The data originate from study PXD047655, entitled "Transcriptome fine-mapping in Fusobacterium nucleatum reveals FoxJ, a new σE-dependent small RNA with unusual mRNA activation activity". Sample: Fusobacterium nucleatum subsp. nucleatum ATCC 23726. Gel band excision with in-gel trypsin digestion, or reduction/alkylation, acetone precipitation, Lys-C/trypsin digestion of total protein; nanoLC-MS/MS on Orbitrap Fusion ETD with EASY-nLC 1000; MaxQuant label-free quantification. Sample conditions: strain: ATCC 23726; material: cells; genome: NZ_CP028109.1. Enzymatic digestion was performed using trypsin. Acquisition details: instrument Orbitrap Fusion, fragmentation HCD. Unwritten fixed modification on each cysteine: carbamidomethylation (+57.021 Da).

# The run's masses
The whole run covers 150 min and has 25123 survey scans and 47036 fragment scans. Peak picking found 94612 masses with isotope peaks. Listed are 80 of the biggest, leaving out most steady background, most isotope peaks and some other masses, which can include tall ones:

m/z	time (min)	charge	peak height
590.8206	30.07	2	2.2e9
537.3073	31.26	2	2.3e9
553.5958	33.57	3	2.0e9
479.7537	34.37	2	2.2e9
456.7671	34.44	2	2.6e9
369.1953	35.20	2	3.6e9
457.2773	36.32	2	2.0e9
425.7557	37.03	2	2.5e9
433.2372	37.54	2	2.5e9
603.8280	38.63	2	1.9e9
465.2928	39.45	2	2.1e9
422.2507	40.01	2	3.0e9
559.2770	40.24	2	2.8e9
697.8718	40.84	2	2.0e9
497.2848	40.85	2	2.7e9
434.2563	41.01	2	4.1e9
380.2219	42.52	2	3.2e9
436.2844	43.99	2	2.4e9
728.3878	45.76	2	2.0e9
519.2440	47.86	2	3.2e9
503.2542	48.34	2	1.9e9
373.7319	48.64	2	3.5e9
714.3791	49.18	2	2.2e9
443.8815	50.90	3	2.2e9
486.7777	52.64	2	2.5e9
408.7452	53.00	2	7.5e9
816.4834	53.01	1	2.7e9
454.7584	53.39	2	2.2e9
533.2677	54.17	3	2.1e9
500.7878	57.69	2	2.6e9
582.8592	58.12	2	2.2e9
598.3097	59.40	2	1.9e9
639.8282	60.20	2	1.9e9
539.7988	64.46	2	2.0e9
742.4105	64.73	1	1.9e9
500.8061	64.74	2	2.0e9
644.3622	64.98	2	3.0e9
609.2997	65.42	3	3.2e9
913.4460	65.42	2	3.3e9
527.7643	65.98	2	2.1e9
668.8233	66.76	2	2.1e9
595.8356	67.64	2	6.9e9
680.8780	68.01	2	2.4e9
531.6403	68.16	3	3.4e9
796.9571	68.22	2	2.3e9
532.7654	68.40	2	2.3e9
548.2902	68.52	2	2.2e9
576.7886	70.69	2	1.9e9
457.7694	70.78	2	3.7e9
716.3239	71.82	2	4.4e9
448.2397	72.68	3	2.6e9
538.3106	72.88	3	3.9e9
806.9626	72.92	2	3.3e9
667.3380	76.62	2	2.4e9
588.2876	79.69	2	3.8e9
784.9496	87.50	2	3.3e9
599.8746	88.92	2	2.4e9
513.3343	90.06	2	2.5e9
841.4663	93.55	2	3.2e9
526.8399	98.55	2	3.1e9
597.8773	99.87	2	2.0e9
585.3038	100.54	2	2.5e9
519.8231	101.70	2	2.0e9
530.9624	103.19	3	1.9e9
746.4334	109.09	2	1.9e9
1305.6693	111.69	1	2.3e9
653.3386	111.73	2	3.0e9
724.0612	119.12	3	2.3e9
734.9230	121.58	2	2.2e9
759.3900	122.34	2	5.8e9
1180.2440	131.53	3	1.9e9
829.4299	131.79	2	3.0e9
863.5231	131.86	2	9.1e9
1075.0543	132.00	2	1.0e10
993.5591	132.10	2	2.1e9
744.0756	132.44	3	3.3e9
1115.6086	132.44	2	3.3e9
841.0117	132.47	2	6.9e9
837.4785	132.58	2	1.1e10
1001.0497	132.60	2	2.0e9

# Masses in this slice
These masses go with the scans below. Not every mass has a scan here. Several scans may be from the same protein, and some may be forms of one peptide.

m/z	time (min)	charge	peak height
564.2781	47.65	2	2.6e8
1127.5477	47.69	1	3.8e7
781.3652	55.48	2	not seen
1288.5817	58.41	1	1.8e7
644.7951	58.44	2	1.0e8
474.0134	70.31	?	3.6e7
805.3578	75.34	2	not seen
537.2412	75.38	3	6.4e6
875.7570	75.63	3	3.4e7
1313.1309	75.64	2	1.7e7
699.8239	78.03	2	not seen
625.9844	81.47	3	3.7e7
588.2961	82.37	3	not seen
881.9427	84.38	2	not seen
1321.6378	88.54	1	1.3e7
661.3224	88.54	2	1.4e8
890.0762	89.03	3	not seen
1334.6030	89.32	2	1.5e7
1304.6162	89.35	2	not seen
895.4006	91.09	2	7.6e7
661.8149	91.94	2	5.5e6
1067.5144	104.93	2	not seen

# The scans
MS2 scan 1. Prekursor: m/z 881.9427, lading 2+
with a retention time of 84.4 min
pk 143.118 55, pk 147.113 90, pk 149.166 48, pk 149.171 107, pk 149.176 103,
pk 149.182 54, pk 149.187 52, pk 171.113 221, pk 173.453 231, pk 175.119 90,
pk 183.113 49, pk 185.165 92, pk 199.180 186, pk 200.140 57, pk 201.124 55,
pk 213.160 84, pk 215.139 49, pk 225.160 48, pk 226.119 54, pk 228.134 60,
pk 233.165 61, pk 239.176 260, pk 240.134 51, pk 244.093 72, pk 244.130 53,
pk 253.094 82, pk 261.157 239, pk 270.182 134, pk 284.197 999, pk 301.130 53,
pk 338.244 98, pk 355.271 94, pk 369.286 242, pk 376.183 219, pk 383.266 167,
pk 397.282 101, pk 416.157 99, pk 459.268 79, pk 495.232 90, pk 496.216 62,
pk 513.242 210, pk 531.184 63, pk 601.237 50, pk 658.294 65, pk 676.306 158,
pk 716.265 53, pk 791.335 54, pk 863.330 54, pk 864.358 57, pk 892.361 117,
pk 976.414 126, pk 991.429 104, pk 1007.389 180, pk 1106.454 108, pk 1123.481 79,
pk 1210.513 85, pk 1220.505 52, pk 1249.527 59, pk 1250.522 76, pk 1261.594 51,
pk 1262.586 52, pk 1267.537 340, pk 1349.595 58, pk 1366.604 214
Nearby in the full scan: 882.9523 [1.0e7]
Matched peaks:
ion	m/z
y1	147.11
y2	261.16
y3	376.18
y4	513.24
y5	676.31
y6	791.34
y8	976.41
y9	1123.48
y10	1210.51
y11	1267.54
y12	1366.60
b2	171.11
b3	284.20
b4	397.28
y2-NH3	244.13
y4-H2O	495.23
y4-NH3	496.22
y9-NH3	1106.45
y11-H2O	1249.53
a2	143.12
a4	369.29
int IV-CO	185.17
int IV	213.16
int QD	244.09
int HN(deam)	253.09
int IVG	270.18
int YH	301.13
int GLIV	383.27
int DYH	416.16
int DYHN(deam)	531.18
y11-H2O M+1	1250.52
Candidate: IGLIVGSFGQDYHN(deam)NK (prob. 95%)

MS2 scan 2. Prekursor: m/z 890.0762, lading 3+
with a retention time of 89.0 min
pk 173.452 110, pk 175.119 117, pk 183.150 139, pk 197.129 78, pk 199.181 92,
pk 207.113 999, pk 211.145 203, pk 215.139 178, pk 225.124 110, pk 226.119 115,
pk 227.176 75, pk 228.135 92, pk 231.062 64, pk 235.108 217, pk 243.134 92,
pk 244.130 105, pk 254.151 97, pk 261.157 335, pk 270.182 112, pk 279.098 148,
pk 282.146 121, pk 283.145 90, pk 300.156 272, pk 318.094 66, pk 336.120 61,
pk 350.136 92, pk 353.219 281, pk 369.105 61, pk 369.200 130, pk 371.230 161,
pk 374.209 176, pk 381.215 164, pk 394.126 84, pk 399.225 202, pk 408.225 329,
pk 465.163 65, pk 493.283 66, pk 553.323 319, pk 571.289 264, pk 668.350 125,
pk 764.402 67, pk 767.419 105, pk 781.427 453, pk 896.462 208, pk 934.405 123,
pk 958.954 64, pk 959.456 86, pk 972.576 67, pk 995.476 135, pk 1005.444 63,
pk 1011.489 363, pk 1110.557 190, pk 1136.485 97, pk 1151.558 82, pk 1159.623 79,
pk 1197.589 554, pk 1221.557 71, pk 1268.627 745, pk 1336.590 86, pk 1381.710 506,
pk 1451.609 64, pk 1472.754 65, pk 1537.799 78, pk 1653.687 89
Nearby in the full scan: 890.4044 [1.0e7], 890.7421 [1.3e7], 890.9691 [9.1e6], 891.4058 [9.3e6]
Matched peaks:
ion	m/z
y2	261.16
y3	408.23
y4	571.29
y6	781.43
y16(2+)	958.95
b2	235.11
b3	350.14
b4	465.16
y2-NH3	244.13
y6-NH3	764.40
a2	207.11
int DDS	318.09
int PLY	374.21
int YDD	394.13
y16(2+) M+1	959.46
Candidate: AYDDSSLAQYRNEGDAMPLYFNK (prob. 90%)

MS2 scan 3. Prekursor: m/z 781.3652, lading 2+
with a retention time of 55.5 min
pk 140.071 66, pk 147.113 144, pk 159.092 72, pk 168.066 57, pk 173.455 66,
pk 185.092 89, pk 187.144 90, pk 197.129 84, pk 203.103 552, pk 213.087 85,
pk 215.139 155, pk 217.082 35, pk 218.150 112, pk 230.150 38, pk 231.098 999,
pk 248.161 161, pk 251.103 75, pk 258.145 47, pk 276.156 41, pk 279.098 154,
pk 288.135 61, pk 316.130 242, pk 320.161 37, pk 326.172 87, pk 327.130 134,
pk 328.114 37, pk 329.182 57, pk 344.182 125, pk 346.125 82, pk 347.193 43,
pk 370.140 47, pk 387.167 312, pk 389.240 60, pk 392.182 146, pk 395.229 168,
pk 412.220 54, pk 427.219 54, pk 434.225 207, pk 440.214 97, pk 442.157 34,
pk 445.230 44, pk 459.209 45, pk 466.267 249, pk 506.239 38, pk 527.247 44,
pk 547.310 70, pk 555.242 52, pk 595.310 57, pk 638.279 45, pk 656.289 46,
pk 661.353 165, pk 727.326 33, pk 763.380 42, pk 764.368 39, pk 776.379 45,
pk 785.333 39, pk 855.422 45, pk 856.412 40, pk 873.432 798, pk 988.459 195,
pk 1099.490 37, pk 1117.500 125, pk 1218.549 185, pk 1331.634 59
Matched peaks:
ion	m/z
y1	147.11
y2	218.15
y3	347.19
y4	434.23
y5	547.31
y6	661.35
y7	776.38
y8	873.43
y9	988.46
y10	1117.50
y11	1218.55
y12	1331.63
b2	231.10
b3	344.18
b4	445.23
y3-H2O	329.18
y8-H2O	855.42
y8-NH3	856.41
y10-H2O	1099.49
b2-H2O	213.09
b3-H2O	326.17
b4-H2O	427.22
a2	203.10
int LT-CO	187.14
int LT-H2O	197.13
int LT	215.14
int SE	217.08
int PDN	327.13
int DPD	328.11
int TED	346.13
int PDNL	440.21
int DPDN	442.16
int LTED	459.21
int PDNLS	527.25
int PDNLSE	656.29
Candidate: TELTEDPDNLSEAK (prob. 99%)

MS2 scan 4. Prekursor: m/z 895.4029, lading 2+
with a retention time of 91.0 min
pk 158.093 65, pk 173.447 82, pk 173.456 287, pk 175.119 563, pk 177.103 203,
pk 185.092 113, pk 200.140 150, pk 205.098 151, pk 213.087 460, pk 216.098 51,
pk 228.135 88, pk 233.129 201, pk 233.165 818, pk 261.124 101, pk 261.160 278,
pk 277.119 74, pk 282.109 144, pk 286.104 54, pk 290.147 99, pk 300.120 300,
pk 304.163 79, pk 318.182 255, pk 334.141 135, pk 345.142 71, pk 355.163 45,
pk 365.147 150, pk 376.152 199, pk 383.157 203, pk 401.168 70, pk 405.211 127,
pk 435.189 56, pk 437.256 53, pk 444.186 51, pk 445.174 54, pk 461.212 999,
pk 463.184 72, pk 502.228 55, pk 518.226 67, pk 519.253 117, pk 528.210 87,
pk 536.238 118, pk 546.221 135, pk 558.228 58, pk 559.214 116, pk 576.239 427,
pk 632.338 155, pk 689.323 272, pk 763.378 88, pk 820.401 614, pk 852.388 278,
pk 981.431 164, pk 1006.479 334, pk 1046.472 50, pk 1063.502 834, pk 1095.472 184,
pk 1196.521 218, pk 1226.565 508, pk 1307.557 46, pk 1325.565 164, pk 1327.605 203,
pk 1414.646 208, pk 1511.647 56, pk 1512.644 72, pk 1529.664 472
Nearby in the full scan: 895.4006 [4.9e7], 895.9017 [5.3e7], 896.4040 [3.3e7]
Matched peaks:
ion	m/z
y1	175.12
y2	304.16
y3	405.21
y4	519.25
y5	632.34
y6	763.38
y7	820.40
y8	1006.48
y9	1063.50
y10	1226.57
y11	1327.61
y12	1414.65
y13	1529.66
b2	261.12
b3	376.15
b4	463.18
y1-NH3	158.09
y4-NH3	502.23
y9-NH3	1046.47
y13-NH3	1512.64
b4-H2O	445.17
b5-H2O	546.22
a2	233.13
a4	435.19
int PD-CO	185.09
int LN-CO	200.14
int PD	213.09
int NT	216.10
int LN	228.14
int PDS-H2O	282.11
int PDS	300.12
int NTE	345.14
int PDST	401.17
Candidate: YPDSTYGWGMLNTER (prob. 90%)

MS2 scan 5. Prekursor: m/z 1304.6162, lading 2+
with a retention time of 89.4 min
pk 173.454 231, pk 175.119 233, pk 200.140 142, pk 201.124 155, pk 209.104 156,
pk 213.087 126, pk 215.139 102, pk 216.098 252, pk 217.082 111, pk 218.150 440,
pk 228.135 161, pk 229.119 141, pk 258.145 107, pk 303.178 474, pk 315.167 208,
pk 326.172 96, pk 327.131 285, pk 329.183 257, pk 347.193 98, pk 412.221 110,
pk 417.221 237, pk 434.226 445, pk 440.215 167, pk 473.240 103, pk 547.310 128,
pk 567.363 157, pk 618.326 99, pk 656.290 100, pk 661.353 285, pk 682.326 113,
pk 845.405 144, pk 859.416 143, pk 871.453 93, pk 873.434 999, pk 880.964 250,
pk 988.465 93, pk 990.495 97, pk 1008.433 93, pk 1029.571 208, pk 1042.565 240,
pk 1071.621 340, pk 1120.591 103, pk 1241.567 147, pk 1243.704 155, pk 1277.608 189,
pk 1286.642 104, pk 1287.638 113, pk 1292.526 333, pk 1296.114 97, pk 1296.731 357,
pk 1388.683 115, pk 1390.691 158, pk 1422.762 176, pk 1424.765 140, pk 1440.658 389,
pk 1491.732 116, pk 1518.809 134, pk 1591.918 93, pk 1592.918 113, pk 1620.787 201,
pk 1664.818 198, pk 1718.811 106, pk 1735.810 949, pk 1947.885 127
Compared with scan 3, the neutral mass is about 1046.50 Da heavier. Shared peaks include scan 3's y2, y3, y4, y5, y6, y8 and y9. Moved by the same mass: that scan's b2 to 1277.61 (b11 here), b3 to 1390.69 (b12 here), b4 to 1491.73 (b13 here).
Matched peaks:
ion	m/z
y2	218.15
y3	347.19
y4	434.23
y5	547.31
y6	661.35
y8	873.43
y9	988.47
y15(2+)	859.42
b2	213.09
b3	326.17
b4	473.24
b11	1277.61
b12	1390.69
b13	1491.73
b14	1620.79
b15	1735.81
b17	1947.89
y2-H2O	200.14
y2-NH3	201.12
y3-H2O	329.18
precursor-NH3(2+)	1296.11
int NLS	315.17
int PDN	327.13
int PDNL	440.22
int PDNLSE	656.29
Candidate: (pyro)-QTLFTTTDRTELTEDPDNLSEAK (prob. 99%)

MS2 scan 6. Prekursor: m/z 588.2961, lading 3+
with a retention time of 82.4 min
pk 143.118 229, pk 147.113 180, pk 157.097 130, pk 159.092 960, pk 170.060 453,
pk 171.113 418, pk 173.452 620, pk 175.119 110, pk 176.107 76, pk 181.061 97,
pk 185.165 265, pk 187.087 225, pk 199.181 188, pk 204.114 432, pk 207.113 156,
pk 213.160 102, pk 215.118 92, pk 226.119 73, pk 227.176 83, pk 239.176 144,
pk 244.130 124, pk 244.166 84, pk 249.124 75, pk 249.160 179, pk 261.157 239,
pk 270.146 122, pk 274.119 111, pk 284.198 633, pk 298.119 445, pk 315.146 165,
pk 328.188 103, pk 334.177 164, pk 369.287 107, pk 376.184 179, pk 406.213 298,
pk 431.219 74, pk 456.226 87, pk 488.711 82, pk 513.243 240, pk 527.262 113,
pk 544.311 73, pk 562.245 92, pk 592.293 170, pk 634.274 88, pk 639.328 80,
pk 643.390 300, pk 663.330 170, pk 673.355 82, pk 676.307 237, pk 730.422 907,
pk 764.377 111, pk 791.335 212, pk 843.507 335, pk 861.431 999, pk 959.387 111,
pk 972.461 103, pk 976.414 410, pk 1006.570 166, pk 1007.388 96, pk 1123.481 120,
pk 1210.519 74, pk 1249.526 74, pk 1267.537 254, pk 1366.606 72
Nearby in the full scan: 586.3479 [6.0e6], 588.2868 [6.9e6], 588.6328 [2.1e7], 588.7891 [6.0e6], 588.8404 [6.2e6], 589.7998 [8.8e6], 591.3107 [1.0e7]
The same neutral mass as scan 1, at another charge, but 2 min earlier. Recurring here: scan 1's y4, y5, y6, y8, y9, y10, y11 and y12.
Matched peaks:
ion	m/z
y1	147.11
y2	261.16
y3	376.18
y4	513.24
y5	676.31
y6	791.34
y8	976.41
y8(2+)	488.71
y9	1123.48
y9(2+)	562.25
y10	1210.52
y11	1267.54
y11(2+)	634.27
y12	1366.61
b2	171.11
b3	284.20
y2-NH3	244.13
y8-NH3	959.39
y11-H2O	1249.53
a2	143.12
Candidate: IGLIVGSFGQDYHN(deam)NK (prob. 95%)

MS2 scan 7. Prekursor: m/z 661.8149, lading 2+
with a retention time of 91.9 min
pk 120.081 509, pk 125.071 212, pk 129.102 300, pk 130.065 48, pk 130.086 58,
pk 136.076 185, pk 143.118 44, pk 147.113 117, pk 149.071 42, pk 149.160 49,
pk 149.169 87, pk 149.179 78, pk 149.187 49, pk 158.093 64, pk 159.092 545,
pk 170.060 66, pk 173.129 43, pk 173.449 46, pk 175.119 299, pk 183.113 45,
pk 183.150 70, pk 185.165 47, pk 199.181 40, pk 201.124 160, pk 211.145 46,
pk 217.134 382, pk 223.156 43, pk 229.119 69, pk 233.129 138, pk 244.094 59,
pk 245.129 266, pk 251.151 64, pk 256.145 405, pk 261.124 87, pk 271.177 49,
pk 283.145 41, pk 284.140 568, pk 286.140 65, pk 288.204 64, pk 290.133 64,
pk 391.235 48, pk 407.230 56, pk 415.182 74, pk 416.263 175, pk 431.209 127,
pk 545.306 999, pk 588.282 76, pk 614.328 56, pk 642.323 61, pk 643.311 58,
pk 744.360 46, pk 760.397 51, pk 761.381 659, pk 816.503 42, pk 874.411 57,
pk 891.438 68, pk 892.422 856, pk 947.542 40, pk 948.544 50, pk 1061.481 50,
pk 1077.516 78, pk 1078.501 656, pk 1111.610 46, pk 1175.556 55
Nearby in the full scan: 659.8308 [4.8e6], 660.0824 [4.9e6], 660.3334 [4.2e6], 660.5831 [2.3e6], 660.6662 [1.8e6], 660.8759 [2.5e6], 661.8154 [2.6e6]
Matched peaks:
ion	m/z
y1	175.12
y2	288.20
y3	416.26
y4	545.31
y6	761.38
y7	892.42
y8	1078.50
y9	1175.56
y9(2+)	588.28
b2	245.13
b3	431.21
y1-NH3	158.09
y2-NH3	271.18
y5-H2O	642.32
y5-NH3	643.31
y6-NH3	744.36
y7-H2O	874.41
y8-NH3	1061.48
a2	217.13
int PW-CO	256.15
int PW	284.14
int PWM	415.18
imm F	120.08
imm W	159.09
Candidate: FPWMTN(deam)EQIR (prob. 95%)

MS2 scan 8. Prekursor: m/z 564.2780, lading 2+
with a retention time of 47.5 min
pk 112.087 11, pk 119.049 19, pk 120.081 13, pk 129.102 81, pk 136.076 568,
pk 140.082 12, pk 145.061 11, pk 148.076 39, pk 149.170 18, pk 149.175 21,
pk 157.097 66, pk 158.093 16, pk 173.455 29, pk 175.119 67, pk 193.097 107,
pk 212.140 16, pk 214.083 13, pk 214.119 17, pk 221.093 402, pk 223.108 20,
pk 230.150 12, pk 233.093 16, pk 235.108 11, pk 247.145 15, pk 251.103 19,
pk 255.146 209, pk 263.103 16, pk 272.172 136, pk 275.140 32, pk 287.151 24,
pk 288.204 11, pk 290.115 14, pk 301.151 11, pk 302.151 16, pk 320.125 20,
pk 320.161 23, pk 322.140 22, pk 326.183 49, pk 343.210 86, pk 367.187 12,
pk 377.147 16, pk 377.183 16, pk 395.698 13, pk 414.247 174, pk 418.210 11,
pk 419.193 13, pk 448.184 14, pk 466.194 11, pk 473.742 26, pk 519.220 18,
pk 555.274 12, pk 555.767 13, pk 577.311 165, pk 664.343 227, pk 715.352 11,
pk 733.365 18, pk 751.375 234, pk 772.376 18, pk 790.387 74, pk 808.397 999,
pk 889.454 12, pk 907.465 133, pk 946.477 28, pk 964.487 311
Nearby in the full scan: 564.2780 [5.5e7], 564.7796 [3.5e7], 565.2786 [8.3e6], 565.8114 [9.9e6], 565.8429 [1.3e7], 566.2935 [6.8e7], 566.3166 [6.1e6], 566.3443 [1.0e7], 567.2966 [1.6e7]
Matched peaks:
ion	m/z
y1	175.12
y2	272.17
y3	343.21
y4	414.25
y5	577.31
y6	664.34
y7	751.38
y8	808.40
y9	907.47
y10	964.49
b2	221.09
b3	320.16
b4	377.18
y1-NH3	158.09
y2-NH3	255.15
y3-NH3	326.18
y7-H2O	733.37
y7-H2O(2+)	367.19
y8-H2O	790.39
y8-H2O(2+)	395.70
y9-H2O	889.45
y10-H2O	946.48
y10-H2O(2+)	473.74
b3-H2O	302.15
a2	193.10
precursor-H2O(2+)	555.27
precursor-NH3(2+)	555.77
int GV-CO	129.10
int GS	145.06
int GV	157.10
int GVG	214.12
int SY-CO	223.11
int SY-H2O	233.09
int YA	235.11
int SY	251.10
int GVGS	301.15
int SYA	322.14
imm R-NH3	112.09
imm Y	136.08
Candidate: YGVGSSYAAPR (prob. 99%)

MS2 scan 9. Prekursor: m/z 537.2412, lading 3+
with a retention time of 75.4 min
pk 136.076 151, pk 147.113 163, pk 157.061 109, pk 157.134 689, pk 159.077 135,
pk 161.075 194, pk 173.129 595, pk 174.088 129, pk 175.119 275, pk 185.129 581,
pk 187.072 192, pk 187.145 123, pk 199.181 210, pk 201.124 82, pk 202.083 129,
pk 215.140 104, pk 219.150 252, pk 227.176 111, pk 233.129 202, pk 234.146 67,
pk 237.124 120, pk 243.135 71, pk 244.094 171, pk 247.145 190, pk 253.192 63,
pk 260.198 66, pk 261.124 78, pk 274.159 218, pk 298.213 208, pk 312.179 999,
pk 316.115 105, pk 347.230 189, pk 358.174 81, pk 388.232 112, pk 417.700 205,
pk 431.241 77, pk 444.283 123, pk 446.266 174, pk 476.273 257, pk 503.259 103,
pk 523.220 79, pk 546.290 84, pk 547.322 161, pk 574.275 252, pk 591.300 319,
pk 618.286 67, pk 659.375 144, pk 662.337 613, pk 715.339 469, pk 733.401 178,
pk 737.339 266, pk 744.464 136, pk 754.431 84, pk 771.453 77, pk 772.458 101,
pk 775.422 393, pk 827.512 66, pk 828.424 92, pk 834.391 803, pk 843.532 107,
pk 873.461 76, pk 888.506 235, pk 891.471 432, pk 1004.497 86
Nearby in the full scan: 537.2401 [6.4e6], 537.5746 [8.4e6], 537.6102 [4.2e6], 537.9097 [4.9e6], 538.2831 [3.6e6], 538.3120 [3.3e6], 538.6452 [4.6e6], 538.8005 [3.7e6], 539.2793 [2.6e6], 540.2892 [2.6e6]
Matched peaks:
ion	m/z
y1	175.12
y2	312.18
y4	574.28
y5	737.34
y6	834.39
y6(2+)	417.70
y8	1004.50
b2	202.08
a2	174.09
int DAG	244.09
int PYFD	523.22
imm Y	136.08
Candidate: NSSMDAGLPYFDHR (prob. 99%)
Probable second peptide in the scan: ALLLADESLK, charge 2, m/z 536.82; its peaks: y1 147.11, b2 185.13, y2 260.20, b3 298.21, y3 347.23, y4 476.27, y5 591.30, y6 662.34, y7 775.42, y8 888.51

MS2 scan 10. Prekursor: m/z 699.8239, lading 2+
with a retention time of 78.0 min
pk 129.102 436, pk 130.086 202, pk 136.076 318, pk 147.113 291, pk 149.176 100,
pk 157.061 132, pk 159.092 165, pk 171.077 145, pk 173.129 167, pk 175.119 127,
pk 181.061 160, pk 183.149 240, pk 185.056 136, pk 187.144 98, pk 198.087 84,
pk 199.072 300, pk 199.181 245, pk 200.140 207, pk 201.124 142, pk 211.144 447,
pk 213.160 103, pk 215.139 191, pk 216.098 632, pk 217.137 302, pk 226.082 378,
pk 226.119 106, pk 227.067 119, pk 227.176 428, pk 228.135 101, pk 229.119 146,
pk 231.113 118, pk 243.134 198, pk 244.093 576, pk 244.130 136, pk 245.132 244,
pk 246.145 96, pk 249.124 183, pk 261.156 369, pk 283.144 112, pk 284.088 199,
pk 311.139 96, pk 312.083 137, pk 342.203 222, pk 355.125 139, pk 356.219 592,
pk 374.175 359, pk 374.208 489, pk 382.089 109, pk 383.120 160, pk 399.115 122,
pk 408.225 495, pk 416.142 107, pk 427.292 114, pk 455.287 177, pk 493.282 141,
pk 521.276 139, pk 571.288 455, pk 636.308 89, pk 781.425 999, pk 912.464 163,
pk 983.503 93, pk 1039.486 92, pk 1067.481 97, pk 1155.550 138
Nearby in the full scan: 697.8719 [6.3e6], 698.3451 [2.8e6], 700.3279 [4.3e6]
Against scan 2, the neutral mass is about 1269.57 Da lighter. Shared peaks include scan 2's y2, y3, y4 and y6.
Matched peaks:
ion	m/z
y1	147.11
y2	261.16
y3	408.23
y4	571.29
y6	781.43
y7	912.46
y8	983.50
y10	1155.55
b2	244.09
b4	416.14
y1-H2O	129.10
y1-NH3	130.09
y2-NH3	244.13
b2-H2O	226.08
b2-NH3	227.07
b3-NH3	284.09
b4-NH3	399.12
a2	216.10
int PLY	374.21
int PLYF	521.28
imm Y	136.08
Candidate: NEGDAMPLYFNK (prob. 99%)

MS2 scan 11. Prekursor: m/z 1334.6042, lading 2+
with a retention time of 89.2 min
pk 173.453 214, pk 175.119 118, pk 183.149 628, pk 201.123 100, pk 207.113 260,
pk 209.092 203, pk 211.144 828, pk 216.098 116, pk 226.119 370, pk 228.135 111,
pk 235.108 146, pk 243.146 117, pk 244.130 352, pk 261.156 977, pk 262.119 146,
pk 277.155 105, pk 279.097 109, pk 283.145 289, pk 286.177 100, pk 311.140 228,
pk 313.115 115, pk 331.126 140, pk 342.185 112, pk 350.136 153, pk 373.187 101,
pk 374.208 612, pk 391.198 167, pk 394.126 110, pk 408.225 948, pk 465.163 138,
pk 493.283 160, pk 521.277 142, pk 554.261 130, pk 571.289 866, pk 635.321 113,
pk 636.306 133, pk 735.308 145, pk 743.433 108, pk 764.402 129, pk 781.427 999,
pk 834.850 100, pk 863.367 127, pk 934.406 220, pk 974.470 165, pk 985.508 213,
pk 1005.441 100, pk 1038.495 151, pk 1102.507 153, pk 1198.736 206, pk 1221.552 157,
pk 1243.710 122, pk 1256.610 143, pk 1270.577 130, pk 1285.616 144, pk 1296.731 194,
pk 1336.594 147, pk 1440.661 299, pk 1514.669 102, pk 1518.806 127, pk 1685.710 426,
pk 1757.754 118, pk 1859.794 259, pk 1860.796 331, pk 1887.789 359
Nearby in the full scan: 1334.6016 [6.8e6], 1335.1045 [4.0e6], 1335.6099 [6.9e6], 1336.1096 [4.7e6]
The same neutral mass as scan 2, at another charge and at about the same time. The peaks in common include that scan's b2, b3, b4, y2, y3, y4 and y6.
Matched peaks:
ion	m/z
y2	261.16
y3	408.23
y4	571.29
y6	781.43
b2	235.11
b3	350.14
b4	465.16
b11	1270.58
b15	1685.71
b17	1887.79
y2-H2O	243.15
y2-NH3	244.13
y3-NH3	391.20
y4-NH3	554.26
y6-NH3	764.40
b15-NH3(2+)	834.85
a2	207.11
a17	1859.79
int PL-CO	183.15
int SL	201.12
int PL	211.14
int FN	262.12
int LY	277.16
int YD	279.10
int YF-CO	283.15
int YF	311.14
int MPL	342.19
int PLY	374.21
int YDD	394.13
int PLYF	521.28
int PLYFN	635.32
a17 M+1	1860.80
Candidate: AYDDSSLAQYRNEGDAMPLYFNK (prob. 90%)

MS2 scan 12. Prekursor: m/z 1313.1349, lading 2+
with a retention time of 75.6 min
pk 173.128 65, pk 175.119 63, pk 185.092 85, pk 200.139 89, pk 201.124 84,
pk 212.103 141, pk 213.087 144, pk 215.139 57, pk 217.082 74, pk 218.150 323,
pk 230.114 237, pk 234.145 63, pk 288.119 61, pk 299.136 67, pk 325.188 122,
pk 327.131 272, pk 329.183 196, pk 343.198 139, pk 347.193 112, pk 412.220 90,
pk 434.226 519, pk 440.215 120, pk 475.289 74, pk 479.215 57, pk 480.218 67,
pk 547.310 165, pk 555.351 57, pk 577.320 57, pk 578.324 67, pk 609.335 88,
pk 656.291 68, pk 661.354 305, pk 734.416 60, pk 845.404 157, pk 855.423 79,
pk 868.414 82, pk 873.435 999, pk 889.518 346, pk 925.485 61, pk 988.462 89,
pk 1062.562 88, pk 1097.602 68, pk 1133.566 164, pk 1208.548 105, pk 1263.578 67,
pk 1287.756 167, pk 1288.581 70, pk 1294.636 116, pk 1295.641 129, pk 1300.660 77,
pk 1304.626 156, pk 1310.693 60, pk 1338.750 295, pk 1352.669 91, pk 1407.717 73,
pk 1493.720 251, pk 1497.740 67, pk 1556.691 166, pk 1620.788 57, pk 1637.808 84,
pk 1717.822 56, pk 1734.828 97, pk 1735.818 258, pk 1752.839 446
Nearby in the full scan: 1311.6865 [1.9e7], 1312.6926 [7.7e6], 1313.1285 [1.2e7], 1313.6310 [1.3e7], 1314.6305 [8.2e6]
Relative to scan 5, this peptide measures about 17.04 Da heavier. The peaks in common include that scan's y2, y3, y4, y5, y6, y8 and y9. Shifted by that mass: that scan's b11 to 1294.64, b12 to 1407.72, b14 to 1637.81, b15 to 1752.84.
Matched peaks:
ion	m/z
y2	218.15
y3	347.19
y4	434.23
y5	547.31
y6	661.35
y8	873.44
y9	988.46
y15	1717.82
b2	230.11
b3	343.20
b11	1294.64
b12	1407.72
b14	1637.81
b15	1752.84
y2-H2O	200.14
y2-NH3	201.12
y3-H2O	329.18
y8-H2O	855.42
b2-H2O	212.10
b2-NH3	213.09
b3-H2O	325.19
b14-NH3	1620.79
b15-H2O	1734.83
b15-NH3	1735.82
b15-NH3(2+)	868.41
precursor-NH3(2+)	1304.63
int TL	215.14
int TD	217.08
int SEA	288.12
int PDN	327.13
int PDNL	440.22
int PDNLSE	656.29
b11 M+1	1295.64
Candidate: QTLFTTTDRTELTEDPDNLSEAK (prob. 99%)

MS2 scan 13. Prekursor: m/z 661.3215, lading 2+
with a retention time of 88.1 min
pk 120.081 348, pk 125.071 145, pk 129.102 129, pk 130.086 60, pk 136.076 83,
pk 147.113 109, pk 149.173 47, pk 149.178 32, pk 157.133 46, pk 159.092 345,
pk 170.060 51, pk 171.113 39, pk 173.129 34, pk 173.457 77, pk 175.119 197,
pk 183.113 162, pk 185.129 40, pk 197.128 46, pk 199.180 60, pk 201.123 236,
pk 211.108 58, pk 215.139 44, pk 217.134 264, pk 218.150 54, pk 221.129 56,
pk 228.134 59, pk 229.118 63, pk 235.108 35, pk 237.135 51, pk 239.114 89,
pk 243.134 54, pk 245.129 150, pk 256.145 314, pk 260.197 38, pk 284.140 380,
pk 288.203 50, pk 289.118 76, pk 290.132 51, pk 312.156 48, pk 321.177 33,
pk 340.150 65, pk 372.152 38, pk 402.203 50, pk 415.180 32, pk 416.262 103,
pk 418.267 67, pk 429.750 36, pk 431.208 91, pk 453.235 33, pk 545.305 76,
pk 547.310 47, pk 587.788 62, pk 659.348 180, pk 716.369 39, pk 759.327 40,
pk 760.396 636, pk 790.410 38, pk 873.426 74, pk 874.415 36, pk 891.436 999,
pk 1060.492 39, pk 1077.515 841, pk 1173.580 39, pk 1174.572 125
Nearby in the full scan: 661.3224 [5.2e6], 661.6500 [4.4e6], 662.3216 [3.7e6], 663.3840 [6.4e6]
Against scan 7, this peptide measures about 0.99 Da lighter. Recurring here: that scan's b2, b3, y1, y2, y3 and y4. Moved by the same mass, divided by the ion's charge: that scan's y6 to 760.40, y7 to 891.44, y8 to 1077.52, y9 to 1174.57, y9(2+) to 587.79.
Matched peaks:
ion	m/z
y1	175.12
y2	288.20
y3	416.26
y4	545.31
y5	659.35
y6	760.40
y7	891.44
y8	1077.52
y9	1174.57
y9(2+)	587.79
b2	245.13
b3	431.21
y7-H2O	873.43
y7-NH3	874.42
y8-NH3	1060.49
b6-H2O	759.33
a2	217.13
int PW-CO	256.15
int PW	284.14
int NEQ	372.15
int PWM	415.18
imm F	120.08
imm W	159.09
Candidate: FPWMTNEQIR (prob. 99%)

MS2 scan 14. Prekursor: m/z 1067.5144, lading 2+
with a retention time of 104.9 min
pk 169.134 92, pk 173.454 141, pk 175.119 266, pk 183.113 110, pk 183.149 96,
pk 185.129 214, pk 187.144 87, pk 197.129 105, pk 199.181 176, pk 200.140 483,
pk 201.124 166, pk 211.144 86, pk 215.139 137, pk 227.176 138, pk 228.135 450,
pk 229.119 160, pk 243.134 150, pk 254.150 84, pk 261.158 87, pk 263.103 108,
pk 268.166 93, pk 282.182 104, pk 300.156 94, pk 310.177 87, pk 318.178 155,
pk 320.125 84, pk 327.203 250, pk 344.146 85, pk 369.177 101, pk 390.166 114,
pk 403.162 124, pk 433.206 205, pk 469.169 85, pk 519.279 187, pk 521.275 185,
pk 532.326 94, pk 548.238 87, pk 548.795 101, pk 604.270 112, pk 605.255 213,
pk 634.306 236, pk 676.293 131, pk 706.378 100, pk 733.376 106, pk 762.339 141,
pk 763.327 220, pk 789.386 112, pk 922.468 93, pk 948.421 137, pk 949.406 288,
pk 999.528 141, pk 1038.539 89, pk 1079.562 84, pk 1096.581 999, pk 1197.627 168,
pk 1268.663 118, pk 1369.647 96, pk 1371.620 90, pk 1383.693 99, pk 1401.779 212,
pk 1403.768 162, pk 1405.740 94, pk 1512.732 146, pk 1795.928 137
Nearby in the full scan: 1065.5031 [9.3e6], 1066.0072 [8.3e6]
Matched peaks:
ion	m/z
y2	261.16
y3	318.18
y4	433.21
y5	548.24
y6	605.26
y7	676.29
y8	763.33
y9	949.41
b2	228.14
b3	327.20
b3-NH3	310.18
a2	200.14
Candidate: NLVQNEGGLFIWSAGN(deam)DGNK (prob. 98%)

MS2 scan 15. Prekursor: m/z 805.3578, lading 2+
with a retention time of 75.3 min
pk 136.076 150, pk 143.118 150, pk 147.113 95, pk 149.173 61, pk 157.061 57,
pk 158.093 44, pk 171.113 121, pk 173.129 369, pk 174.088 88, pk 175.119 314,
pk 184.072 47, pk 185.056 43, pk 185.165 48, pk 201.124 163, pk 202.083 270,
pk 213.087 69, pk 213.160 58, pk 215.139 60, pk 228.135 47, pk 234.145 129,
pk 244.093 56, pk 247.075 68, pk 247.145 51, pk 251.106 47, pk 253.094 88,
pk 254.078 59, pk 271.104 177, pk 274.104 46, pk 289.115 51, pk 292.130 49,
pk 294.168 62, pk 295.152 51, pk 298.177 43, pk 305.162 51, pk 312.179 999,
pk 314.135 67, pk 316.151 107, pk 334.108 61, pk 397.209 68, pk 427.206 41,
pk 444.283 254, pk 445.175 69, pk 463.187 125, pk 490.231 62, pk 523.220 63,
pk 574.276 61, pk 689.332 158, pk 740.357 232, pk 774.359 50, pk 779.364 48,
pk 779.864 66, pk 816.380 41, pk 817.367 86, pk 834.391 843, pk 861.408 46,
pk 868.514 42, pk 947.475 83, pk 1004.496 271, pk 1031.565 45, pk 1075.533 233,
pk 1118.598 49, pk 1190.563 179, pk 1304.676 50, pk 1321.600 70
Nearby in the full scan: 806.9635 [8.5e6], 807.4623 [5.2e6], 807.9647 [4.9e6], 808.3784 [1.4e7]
Same neutral mass as scan 9, at another charge and at about the same time. The peaks in common include that scan's b2, y1, y2, y4, y6 and y8.
Matched peaks:
ion	m/z
y1	175.12
y2	312.18
y3	427.21
y4	574.28
y6	834.39
y7	947.48
y8	1004.50
y9	1075.53
y10	1190.56
y11	1321.60
b2	202.08
b3	289.12
y1-NH3	158.09
y2-H2O	294.17
y2-NH3	295.15
y6-H2O	816.38
y6-NH3	817.37
b2-H2O	184.07
b2-NH3	185.06
b3-H2O	271.10
a2	174.09
int GL-CO	143.12
int GL	171.11
int DAG	244.09
int MD	247.08
int DH	253.09
int SMD	334.11
int PYFD	523.22
imm Y	136.08
Candidate: NSSMDAGLPYFDHR (prob. 99%)

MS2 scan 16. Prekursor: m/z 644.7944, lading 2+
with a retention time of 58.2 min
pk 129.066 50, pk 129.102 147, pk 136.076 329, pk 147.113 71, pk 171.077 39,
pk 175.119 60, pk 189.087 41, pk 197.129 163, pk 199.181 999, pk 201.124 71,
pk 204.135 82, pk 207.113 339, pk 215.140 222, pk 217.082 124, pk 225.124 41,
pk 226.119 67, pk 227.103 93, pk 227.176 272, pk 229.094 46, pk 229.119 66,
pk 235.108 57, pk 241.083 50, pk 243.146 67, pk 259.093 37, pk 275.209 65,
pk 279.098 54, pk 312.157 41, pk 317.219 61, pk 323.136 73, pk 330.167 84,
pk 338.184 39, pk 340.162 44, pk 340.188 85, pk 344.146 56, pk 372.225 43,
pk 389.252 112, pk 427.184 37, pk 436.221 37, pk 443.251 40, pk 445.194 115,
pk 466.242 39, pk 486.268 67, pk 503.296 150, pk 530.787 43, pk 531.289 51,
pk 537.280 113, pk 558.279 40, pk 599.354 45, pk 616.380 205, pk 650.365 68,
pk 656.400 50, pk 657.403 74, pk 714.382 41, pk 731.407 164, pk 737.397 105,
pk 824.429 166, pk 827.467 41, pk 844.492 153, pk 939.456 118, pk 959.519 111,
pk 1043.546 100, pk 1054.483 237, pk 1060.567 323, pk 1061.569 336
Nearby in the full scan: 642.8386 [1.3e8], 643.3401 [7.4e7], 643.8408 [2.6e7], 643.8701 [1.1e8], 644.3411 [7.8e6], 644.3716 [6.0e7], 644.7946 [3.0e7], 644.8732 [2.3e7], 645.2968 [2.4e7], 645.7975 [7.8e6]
Matched peaks:
ion	m/z
y1	175.12
y2	338.18
y3	466.24
y4	537.28
y5	650.37
y6	737.40
y7	824.43
y8	939.46
y9	1054.48
b2	235.11
a2	207.11
imm Y	136.08
Candidate: AYDDSSLAQYR (prob. 99%)
Probable second peptide in the scan: IITDLDLNNKK, charge 2, m/z 643.87; its peaks: y1 147.11, b2 227.18, y2 275.21, y3 389.25, b4 443.25, y4 503.30, y5 616.38, y6 731.41, y7 844.49, y8 959.52, y9 1060.57

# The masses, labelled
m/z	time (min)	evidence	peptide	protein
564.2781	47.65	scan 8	YGVGSSYAAPR	Peptidase S8/S53 domain-containing protein (D5RB84)
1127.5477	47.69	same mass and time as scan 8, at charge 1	YGVGSSYAAPR	Peptidase S8/S53 domain-containing protein (D5RB84)
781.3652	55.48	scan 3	TELTEDPDNLSEAK	Peptidase S8/S53 domain-containing protein (D5RB84)
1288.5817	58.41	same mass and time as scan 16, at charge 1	AYDDSSLAQYR	Peptidase S8/S53 domain-containing protein (D5RB84)
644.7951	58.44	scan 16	AYDDSSLAQYR	Peptidase S8/S53 domain-containing protein (D5RB84)
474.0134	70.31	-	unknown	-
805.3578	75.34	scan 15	NSSMDAGLPYFDHR	Peptidase S8/S53 domain-containing protein (D5RB84)
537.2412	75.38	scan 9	NSSMDAGLPYFDHR	Peptidase S8/S53 domain-containing protein (D5RB84)
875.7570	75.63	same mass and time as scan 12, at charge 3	QTLFTTTDRTELTEDPDNLSEAK	Peptidase S8/S53 domain-containing protein (D5RB84)
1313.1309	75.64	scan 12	QTLFTTTDRTELTEDPDNLSEAK	Peptidase S8/S53 domain-containing protein (D5RB84)
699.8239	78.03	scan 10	NEGDAMPLYFNK	Peptidase S8/S53 domain-containing protein (D5RB84)
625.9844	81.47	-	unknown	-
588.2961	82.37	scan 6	IGLIVGSFGQDYHN(deam)NK	Peptidase S8/S53 domain-containing protein (D5RB84)
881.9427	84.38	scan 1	IGLIVGSFGQDYHN(deam)NK	Peptidase S8/S53 domain-containing protein (D5RB84)
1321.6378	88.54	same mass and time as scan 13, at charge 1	FPWMTNEQIR	Peptidase S8/S53 domain-containing protein (D5RB84)
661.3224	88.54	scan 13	FPWMTNEQIR	Peptidase S8/S53 domain-containing protein (D5RB84)
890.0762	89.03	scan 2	AYDDSSLAQYRNEGDAMPLYFNK	Peptidase S8/S53 domain-containing protein (D5RB84)
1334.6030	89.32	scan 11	AYDDSSLAQYRNEGDAMPLYFNK	Peptidase S8/S53 domain-containing protein (D5RB84)
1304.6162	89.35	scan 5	(pyro)-QTLFTTTDRTELTEDPDNLSEAK	Peptidase S8/S53 domain-containing protein (D5RB84)
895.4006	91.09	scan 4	YPDSTYGWGMLNTER	Peptidase S8/S53 domain-containing protein (D5RB84)
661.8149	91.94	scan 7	FPWMTN(deam)EQIR	Peptidase S8/S53 domain-containing protein (D5RB84)
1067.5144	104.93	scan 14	NLVQNEGGLFIWSAGN(deam)DGNK	Peptidase S8/S53 domain-containing protein (D5RB84)

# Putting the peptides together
- Scans 1, 2, 3, 4, 5, 6, 7, 8, 9, 10, 11, 12, 13, 14, 15 and 16: 11 peptides of Peptidase S8/S53 domain-containing protein (HMPREF0397_0469, D5RB84). These scans cover residues 233-248, 288-310, 327-360, 420-430, 442-474 and 481-495 of its 700 residues.